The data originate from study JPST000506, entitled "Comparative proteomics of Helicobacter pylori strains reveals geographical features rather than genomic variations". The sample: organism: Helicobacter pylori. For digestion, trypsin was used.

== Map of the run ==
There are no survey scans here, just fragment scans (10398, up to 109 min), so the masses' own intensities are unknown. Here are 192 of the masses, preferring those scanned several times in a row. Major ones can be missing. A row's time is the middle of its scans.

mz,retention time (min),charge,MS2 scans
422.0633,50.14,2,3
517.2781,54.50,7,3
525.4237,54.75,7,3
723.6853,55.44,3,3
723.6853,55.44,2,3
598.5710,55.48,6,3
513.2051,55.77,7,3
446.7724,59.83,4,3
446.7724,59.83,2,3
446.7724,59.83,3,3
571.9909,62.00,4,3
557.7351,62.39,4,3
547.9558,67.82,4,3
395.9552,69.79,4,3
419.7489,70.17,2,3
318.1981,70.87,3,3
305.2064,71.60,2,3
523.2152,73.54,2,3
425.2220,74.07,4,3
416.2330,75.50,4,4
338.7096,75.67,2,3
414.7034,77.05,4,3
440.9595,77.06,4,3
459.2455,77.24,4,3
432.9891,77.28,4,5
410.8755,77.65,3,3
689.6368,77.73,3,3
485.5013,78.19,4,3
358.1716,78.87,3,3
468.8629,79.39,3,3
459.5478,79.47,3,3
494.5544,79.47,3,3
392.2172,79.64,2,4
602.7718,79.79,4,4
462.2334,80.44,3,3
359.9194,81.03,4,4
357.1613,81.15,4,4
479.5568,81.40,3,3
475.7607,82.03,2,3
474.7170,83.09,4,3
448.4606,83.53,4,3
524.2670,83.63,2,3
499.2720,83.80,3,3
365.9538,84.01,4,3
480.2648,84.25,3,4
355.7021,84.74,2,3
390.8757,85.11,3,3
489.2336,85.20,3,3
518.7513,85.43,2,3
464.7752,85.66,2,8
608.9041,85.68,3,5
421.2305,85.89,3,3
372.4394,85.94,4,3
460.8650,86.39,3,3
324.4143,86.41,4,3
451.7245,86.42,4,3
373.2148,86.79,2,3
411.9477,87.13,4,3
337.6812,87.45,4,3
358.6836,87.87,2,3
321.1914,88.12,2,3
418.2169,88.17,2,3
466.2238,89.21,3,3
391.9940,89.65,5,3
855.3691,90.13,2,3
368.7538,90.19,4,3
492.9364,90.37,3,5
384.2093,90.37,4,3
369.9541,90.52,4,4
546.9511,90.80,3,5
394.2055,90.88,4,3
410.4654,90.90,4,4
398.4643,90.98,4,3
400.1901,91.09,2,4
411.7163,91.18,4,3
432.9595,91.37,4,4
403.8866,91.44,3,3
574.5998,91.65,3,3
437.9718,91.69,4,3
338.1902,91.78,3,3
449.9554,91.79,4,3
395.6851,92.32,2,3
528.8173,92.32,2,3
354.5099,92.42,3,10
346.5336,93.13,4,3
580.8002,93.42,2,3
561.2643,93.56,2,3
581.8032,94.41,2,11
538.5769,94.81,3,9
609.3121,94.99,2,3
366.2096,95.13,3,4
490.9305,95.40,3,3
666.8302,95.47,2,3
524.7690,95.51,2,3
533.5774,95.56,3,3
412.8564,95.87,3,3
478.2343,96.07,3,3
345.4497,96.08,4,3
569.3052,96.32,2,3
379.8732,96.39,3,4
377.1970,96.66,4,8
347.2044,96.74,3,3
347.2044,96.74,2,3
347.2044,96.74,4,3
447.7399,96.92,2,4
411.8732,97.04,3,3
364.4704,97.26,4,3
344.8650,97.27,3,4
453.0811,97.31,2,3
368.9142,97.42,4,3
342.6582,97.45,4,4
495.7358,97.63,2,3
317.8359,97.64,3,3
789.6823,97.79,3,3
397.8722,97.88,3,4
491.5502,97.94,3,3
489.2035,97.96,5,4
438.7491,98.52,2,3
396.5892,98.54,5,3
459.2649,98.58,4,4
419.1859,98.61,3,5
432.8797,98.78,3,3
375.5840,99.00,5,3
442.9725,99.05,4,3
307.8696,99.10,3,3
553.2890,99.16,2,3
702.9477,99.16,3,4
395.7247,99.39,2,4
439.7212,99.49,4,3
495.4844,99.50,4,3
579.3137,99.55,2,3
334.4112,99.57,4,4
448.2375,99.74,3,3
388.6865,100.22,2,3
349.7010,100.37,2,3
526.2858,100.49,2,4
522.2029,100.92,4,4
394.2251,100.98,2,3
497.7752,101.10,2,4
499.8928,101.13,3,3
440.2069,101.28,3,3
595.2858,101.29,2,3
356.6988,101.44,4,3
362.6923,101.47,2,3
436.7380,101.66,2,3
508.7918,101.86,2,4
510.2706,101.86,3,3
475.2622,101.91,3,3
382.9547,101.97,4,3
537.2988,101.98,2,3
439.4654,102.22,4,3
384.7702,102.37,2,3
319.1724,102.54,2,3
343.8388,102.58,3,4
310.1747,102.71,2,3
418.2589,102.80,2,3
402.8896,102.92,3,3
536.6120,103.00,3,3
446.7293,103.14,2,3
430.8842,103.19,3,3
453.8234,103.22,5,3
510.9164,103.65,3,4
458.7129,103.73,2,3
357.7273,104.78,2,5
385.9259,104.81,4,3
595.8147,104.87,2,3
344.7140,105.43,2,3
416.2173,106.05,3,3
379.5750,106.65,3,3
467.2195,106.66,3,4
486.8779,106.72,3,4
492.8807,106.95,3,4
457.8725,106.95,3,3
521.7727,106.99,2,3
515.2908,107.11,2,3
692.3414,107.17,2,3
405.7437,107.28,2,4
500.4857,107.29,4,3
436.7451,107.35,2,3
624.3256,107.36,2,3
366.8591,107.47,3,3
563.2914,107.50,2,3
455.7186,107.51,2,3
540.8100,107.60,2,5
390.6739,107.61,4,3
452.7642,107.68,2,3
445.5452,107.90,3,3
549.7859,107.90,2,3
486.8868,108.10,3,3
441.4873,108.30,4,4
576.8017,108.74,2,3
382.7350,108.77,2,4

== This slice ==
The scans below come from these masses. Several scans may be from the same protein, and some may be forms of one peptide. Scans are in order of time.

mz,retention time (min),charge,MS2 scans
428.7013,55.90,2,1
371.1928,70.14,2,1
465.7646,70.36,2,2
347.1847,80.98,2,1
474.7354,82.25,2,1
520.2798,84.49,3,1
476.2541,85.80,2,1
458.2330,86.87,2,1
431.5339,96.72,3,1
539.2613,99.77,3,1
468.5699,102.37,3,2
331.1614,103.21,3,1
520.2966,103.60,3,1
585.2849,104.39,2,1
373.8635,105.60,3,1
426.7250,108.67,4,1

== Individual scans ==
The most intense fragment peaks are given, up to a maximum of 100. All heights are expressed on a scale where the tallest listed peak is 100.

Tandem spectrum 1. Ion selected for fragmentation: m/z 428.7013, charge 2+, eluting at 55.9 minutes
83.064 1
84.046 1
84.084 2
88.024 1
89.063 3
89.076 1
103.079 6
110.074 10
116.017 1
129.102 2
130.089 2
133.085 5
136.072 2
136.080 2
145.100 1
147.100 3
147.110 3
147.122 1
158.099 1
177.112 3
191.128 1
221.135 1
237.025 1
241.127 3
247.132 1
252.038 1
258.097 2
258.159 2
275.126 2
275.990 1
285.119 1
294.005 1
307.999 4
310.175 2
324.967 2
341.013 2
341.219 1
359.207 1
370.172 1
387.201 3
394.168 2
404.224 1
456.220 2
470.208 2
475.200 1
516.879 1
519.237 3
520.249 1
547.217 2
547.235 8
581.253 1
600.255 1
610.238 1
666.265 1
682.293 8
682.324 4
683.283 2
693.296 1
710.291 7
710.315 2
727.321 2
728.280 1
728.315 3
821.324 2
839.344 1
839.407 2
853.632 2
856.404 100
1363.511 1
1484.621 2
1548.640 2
Best candidate: not identified

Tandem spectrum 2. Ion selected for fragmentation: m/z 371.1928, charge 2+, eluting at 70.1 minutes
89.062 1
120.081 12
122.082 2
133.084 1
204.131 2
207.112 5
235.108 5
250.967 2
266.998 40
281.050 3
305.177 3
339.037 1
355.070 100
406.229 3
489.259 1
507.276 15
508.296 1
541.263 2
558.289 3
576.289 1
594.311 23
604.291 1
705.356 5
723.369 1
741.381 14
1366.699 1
Best candidate: FSTTTGK
Match confidence: 0.99
Lower-ranked matches: none
Source protein: Adhesin-binding fucosylated histo-blood group antigen (babB, Q7WV77)
Fragment matches:
120.08: F immonium
204.13: y2
207.11: a2
235.11: b2
305.18: y3
406.23: y4
489.26: y5-H2O
507.28: y5
576.29: y6-H2O
594.31: y6
741.38: parent

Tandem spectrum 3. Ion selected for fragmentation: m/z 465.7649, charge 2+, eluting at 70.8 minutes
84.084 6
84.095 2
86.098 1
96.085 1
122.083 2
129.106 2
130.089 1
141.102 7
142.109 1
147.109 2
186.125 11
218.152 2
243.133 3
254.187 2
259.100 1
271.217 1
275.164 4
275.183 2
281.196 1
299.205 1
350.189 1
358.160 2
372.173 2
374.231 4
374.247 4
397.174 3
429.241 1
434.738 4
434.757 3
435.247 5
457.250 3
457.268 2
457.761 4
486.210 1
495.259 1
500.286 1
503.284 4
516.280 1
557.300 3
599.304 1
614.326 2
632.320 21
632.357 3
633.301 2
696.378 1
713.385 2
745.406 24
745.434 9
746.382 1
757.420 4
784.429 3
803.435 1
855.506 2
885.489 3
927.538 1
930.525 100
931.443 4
Best candidate: [+57.0215]-KLEEVGAK
Match confidence: 0.55
Lower-ranked matches: K[+57.0215]LEEVGAK (0.35)
Source protein: Large ribosomal subunit protein bL12 (rplL, P55834)
Fragment matches under the best match:
86.10: L/I immonium
186.13: b1
218.15: y2
271.22: a2
281.20: b2-H2O
299.21: b2
358.16: internal-EEV
457.25: parent-NH3++
503.28: y5
557.30: b4
614.33: y6-H2O
632.32: y6
713.39: b6
745.41: y7
784.43: b7
930.53: parent

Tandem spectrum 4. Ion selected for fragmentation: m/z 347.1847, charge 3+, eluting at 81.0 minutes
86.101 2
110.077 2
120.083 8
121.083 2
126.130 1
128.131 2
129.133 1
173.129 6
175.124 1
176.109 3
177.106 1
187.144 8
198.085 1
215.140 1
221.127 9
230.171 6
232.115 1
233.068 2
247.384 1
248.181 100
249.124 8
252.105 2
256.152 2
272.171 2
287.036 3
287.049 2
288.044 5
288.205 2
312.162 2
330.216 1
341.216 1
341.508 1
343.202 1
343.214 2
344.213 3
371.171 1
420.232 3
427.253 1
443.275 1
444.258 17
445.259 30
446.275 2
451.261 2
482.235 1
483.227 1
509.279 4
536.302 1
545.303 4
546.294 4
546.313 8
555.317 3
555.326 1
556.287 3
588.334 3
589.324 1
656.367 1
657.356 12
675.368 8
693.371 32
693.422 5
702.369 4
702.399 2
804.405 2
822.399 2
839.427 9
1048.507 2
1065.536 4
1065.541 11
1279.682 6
Best candidate: SIHNHYIR
Match confidence: 0.85
Lower-ranked matches: anything else (0.15)
Source protein: Thiaminase II (tenA, A0AAE7APS5)
Fragment matches:
173.13: a2
288.21: y2
341.51: parent-NH3+++
451.26: y3
588.33: y4
702.37: y5
822.40: y6-NH3
839.43: y6

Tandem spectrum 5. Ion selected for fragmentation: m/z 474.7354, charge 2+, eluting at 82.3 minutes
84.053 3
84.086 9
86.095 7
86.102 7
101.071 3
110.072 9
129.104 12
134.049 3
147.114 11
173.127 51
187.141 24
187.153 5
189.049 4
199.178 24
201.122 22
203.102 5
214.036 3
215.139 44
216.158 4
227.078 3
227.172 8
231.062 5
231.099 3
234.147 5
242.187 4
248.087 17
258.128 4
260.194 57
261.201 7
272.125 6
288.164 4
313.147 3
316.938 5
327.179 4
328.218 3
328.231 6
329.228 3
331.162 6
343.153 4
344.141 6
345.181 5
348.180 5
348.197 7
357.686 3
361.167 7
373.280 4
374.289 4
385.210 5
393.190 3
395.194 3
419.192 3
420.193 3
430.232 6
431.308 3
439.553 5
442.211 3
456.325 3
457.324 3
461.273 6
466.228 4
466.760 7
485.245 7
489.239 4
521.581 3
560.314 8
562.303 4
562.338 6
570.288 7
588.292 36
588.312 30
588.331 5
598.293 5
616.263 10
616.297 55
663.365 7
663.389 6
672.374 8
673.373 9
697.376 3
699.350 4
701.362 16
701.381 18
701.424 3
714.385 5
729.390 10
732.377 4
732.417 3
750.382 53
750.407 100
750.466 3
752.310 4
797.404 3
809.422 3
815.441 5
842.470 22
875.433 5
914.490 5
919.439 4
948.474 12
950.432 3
Best candidate: KSESGVIND
Match confidence: 0.55
Lower-ranked matches: anything else (0.45)
Source protein: Inosine-5'-monophosphate dehydrogenase (guaB, P56088), if the peptide is right
Fragment matches:
86.10: L/I immonium
231.06: y2-NH3
248.09: y2
344.14: y3-NH3
345.18: b3
361.17: y3
466.23: parent-NH3++
489.24: b5
570.29: b6-H2O
588.29: b6
701.38: b7
797.40: b8-H2O
815.44: b8

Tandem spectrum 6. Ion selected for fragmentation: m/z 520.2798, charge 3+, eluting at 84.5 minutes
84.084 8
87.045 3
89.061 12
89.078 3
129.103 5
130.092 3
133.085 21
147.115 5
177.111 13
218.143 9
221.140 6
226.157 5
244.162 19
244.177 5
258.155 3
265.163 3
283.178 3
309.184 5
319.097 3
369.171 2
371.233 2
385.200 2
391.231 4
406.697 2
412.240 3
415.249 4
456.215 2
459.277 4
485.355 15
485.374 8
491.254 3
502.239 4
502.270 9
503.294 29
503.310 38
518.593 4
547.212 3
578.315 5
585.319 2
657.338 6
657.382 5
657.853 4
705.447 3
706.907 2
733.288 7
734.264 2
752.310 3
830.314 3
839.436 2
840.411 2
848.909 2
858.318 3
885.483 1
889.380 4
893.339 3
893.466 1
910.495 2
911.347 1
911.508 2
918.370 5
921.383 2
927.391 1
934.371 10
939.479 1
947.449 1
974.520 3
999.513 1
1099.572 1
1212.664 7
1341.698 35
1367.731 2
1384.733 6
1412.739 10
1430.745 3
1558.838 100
Best candidate: [+57.0215]-RTNRPSSVISGEAK
Match confidence: 0.30
Lower-ranked matches: anything else (0.70)
Source protein: Acetyl-coenzyme A carboxylase carboxyl transferase subunit beta (accD, A0ABD6QZ37), if the peptide is right
Fragment matches:
129.10: y1-H2O
147.12: y1
385.20: b6++
491.25: y5
578.32: b10++
585.32: b4
974.52: y10
1212.66: b11
1341.70: b12
1384.73: a13
1412.74: b13
1558.84: parent

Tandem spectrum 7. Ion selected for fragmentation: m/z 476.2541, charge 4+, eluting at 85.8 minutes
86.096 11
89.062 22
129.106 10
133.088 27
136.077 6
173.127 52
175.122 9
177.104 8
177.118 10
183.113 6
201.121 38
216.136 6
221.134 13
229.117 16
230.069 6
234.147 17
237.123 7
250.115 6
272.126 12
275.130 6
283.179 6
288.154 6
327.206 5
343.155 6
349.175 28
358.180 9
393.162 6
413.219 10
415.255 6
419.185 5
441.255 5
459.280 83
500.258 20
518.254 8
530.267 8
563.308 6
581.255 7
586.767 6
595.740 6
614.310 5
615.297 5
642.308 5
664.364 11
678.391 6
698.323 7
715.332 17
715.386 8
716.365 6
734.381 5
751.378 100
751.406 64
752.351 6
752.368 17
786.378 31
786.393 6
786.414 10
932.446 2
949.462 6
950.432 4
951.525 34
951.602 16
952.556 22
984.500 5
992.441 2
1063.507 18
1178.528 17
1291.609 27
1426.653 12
Best candidate: IGLQAKLDNYATNSHTR
Match confidence: 0.90
Lower-ranked matches: none
Source protein: a variant or close relative of Cytotoxin associated protein A (cagA, Q60FQ7)
Fragment matches:
86.10: L/I immonium
136.08: Y immonium
175.12: y1
349.18: y6-H2O++
358.18: y6++
413.22: y3
500.26: y4
581.26: y10-NH3++
614.31: y5
698.32: y6-NH3
786.39: y7
932.45: y8-NH3
949.46: y8
1063.51: y9
1178.53: y10
1291.61: y11

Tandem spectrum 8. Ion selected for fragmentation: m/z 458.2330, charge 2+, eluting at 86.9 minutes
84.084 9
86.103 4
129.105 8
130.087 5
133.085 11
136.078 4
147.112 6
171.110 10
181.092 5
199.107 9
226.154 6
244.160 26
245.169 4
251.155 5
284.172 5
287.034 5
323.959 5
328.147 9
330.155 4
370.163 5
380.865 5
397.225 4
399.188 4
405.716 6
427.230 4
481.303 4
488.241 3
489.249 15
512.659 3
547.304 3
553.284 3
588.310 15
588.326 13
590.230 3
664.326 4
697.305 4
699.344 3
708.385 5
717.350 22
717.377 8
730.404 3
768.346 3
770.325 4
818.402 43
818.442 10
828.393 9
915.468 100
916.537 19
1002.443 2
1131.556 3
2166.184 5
Best candidate: PTEVMNPK
Match confidence: 0.99
Lower-ranked matches: none
Source protein: 3-oxoacyl-[acyl-carrier-protein] synthase 2 (A0A2Z2P6C6)
Fragment matches:
130.09: y1-NH3
147.11: y1
171.11: a2
199.11: b2
226.15: y2-H2O
244.16: y2
328.15: b3
489.25: y4
588.31: y5
699.34: y6-H2O
717.35: y6
818.40: y7

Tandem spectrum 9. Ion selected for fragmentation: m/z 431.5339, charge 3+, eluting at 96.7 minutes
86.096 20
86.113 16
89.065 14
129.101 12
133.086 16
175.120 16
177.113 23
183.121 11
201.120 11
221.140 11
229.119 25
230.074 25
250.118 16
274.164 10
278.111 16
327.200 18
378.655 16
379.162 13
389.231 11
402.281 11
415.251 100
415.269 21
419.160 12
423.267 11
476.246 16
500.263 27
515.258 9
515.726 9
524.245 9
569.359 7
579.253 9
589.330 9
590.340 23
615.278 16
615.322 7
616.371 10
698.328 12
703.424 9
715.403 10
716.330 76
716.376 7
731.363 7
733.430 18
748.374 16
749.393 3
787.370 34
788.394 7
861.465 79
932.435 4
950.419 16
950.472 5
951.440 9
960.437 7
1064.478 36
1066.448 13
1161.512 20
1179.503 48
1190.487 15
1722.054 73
Best candidate: LDNYATN[+0.9840]SHTR
Match confidence: 0.99
Lower-ranked matches: none
Source protein: a variant or close relative of Cytotoxin associated protein A (cagA, Q60FQ7)
Fragment matches:
86.10: L/I immonium
175.12: y1
201.12: a2
229.12: b2
500.26: y4
615.28: y5
698.33: y6-H2O
716.33: y6
787.37: y7
932.44: y8-H2O
950.42: y8
1064.48: y9
1161.51: y10-H2O
1179.50: y10

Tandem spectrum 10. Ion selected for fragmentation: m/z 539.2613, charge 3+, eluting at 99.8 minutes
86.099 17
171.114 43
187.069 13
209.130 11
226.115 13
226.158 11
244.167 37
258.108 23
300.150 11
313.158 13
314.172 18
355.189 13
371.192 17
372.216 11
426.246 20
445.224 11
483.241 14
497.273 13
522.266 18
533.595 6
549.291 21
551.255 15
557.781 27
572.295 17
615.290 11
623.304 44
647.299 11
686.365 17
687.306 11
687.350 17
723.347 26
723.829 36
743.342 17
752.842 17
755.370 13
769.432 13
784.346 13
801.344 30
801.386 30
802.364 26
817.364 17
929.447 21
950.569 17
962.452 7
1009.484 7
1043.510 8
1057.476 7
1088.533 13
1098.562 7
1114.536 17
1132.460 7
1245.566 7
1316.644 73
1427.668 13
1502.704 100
Best candidate: LGEAMANKNN[+0.9840]AEQPK
Match confidence: 0.45
Lower-ranked matches: LGEAMANKN[+0.9840]NAEQPK (0.30); LGEAMANKNNAEQ[+0.9840]PK (0.25)
Source protein: Chaperone protein DnaK (dnaK, P55994)
Fragment matches under the best match:
86.10: L/I immonium
171.11: b2
244.17: y2
258.11: internal-EQ
300.15: b3
371.19: b4
445.22: internal-MANK
522.27: y9++
533.60: parent-NH3+++
557.78: y10++
572.30: y5
623.30: y11++
687.31: b7
723.35: y13++
743.34: y14-NH3++
784.35: y7-NH3
801.39: y7
929.45: b9
1043.51: y9
1114.54: y10
1245.57: y11
1316.64: y12
1427.67: y13-H2O
1502.70: y14

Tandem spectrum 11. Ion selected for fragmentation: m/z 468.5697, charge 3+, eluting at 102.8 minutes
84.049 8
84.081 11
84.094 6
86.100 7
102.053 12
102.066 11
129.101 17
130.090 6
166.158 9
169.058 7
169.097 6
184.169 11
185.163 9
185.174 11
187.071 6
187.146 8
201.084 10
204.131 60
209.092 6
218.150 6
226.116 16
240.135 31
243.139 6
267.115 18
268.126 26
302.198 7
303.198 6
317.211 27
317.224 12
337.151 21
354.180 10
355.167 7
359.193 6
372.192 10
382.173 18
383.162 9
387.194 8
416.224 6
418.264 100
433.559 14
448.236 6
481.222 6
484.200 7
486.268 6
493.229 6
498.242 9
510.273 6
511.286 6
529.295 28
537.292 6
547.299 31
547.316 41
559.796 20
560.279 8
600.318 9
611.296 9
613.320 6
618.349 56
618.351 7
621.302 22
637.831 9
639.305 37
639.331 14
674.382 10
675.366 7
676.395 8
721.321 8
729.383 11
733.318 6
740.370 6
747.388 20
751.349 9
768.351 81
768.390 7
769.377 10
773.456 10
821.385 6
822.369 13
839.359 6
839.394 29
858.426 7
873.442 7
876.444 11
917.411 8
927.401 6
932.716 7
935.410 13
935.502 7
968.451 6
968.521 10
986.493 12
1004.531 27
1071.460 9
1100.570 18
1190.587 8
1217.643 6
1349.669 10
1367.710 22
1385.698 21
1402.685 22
Best candidate: none found

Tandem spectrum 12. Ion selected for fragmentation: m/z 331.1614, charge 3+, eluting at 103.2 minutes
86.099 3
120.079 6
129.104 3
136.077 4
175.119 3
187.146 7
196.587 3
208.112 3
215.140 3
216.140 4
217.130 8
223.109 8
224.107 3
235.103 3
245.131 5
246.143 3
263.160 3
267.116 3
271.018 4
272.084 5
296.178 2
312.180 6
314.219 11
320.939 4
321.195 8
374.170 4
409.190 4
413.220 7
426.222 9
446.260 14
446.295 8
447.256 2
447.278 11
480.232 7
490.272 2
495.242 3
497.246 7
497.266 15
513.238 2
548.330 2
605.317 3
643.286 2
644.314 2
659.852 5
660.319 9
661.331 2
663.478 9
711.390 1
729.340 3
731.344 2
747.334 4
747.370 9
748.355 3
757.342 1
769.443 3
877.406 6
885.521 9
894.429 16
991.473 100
Best candidate: PFSYANHR
Match confidence: 0.99
Lower-ranked matches: none
Source protein: Histidine--tRNA ligase (hisS, A0ABD4B5I6)
Fragment matches:
120.08: F immonium
136.08: Y immonium
175.12: y1
217.13: a2
245.13: b2
312.18: y2
409.19: b7++
426.22: y3
480.23: y4-NH3
497.27: y4
643.29: y5-NH3
660.32: y5
729.34: y6-H2O
747.37: y6
877.41: y7-NH3
894.43: y7

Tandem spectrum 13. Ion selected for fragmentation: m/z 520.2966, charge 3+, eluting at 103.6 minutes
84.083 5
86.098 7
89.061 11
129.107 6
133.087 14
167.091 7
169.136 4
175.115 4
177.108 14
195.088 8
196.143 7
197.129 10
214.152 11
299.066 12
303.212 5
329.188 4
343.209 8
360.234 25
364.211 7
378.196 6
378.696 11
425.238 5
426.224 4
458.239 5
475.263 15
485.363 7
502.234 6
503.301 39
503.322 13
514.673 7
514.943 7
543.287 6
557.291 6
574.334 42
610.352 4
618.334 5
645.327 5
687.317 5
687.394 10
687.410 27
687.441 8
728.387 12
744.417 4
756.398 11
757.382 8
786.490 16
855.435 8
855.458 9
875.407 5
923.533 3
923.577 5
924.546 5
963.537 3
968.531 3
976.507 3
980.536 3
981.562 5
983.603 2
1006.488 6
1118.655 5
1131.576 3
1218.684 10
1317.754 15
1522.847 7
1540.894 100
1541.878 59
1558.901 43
Best candidate: QLVTHGHVLVDGKR
Match confidence: 0.99
Lower-ranked matches: none
Source protein: Small ribosomal subunit protein uS4 (rpsD, P56011)
Fragment matches:
86.10: L/I immonium
214.15: a2
303.21: y2
343.21: y3-NH3
360.23: y3
378.20: b7-H2O++
378.70: b7-NH3++
425.24: b4-NH3
458.24: y4-NH3
475.26: y4
574.33: y5
618.33: b6-H2O
687.41: y6
786.49: y7
855.46: b8-NH3
923.53: y8
963.54: y9-NH3
968.53: b9-NH3
1218.68: y11
1317.75: y12

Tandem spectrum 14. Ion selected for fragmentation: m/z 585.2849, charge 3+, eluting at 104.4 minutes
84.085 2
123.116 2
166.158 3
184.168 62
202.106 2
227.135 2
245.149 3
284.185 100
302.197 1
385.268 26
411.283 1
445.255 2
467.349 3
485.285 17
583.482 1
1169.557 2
Best candidate: no confident match

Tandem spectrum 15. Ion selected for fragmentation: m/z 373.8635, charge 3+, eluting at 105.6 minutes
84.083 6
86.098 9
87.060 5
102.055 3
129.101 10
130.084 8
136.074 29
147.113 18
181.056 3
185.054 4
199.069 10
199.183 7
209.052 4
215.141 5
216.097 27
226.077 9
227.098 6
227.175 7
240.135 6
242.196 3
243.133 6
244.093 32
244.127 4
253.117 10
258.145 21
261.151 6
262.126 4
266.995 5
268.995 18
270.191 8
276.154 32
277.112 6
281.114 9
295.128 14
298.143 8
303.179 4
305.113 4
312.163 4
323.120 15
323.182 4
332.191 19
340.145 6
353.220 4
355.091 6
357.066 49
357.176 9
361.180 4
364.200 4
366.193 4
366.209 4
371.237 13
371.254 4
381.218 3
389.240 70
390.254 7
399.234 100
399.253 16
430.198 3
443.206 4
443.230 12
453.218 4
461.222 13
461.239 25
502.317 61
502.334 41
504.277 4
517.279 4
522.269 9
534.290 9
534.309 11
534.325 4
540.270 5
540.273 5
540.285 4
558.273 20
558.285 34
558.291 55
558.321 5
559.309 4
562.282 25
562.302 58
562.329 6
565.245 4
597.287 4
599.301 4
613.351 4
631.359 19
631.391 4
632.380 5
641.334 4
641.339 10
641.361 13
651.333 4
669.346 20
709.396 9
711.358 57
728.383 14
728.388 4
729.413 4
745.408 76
Best candidate: RIEYPEANK
Match confidence: 0.99
Lower-ranked matches: none
Source protein: Inosine-5'-monophosphate dehydrogenase (guaB, P56088)
Fragment matches:
86.10: L/I immonium
102.06: E immonium
129.10: y1-H2O
130.08: y1-NH3
136.07: Y immonium
147.11: y1
242.20: a2
244.13: y2-NH3
261.15: y2
270.19: b2
332.19: y3
361.18: y6++
371.24: a3
381.22: b3-H2O
399.23: b3
443.23: y4-H2O
461.24: y4
540.27: y5-H2O
558.29: y5
562.30: b4
641.34: b5-H2O

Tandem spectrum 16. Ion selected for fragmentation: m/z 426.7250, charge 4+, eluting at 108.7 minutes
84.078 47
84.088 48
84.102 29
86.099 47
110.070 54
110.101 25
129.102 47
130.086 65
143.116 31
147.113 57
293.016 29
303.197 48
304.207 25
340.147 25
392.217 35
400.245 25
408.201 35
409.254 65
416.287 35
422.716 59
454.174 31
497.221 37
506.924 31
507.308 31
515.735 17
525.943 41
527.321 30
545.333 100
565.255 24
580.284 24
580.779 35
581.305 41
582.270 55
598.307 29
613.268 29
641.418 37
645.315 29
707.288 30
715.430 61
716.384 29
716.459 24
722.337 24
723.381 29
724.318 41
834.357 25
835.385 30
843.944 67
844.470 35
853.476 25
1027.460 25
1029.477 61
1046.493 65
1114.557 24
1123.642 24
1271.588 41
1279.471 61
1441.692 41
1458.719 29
Best candidate: [+57.0215]-KGSDHAAQHGIELGVK
Match confidence: 0.50
Lower-ranked matches: KGSDH[+57.0215]AAQHGIELGVK (0.15); K[+57.0215]GSDHAAQHGIELGVK (0.05); anything else (0.30)
Source protein: Adhesin-binding fucosylated histo-blood group antigen (babB, Q7WV77), if the peptide is right
Fragment matches under the best match:
86.10: L/I immonium
110.07: H immonium
129.10: y1-H2O
130.09: y1-NH3
147.11: y1
303.20: y3
408.20: internal-HAAQ
416.29: y4
506.92: y15+++
527.32: y5-H2O
545.33: y5
580.28: b11++
582.27: b5
715.43: y7
835.39: b8-NH3
1046.49: b10
1271.59: b12-NH3
1441.69: b14-NH3
1458.72: b14

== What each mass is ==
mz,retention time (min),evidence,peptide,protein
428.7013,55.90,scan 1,unknown,-
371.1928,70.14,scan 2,FSTTTGK,babB
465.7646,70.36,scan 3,[+57.0215]-KLEEVGAK (site uncertain),rplL
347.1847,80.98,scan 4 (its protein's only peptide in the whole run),SIHNHYIR,tenA (rests on one peptide)
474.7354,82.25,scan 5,KSESGVIND (uncertain),"guaB, if the peptide is right"
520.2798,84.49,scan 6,[+57.0215]-RTNRPSSVISGEAK (only a guess),"accD, if the peptide is right"
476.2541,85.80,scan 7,IGLQAKLDNYATNSHTR,a variant or close relative of cagA
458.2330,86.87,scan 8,PTEVMNPK,3-oxoacyl-[acyl-carrier-protein] synthase 2 (A0A2Z2P6C6)
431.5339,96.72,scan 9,LDNYATN[+0.9840]SHTR,a variant or close relative of cagA
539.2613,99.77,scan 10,LGEAMANKNN[+0.9840]AEQPK (site uncertain),dnaK
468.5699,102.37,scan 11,unknown,-
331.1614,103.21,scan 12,PFSYANHR,hisS
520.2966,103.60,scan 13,QLVTHGHVLVDGKR,rpsD
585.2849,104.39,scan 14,unknown,-
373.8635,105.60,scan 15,RIEYPEANK,guaB
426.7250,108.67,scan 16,[+57.0215]-KGSDHAAQHGIELGVK (only a guess),"babB, if the peptide is right"

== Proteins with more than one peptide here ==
- Scans 7 and 9: 2 peptides of Cytotoxin associated protein A (cagA, Q60FQ7) or of its close relatives.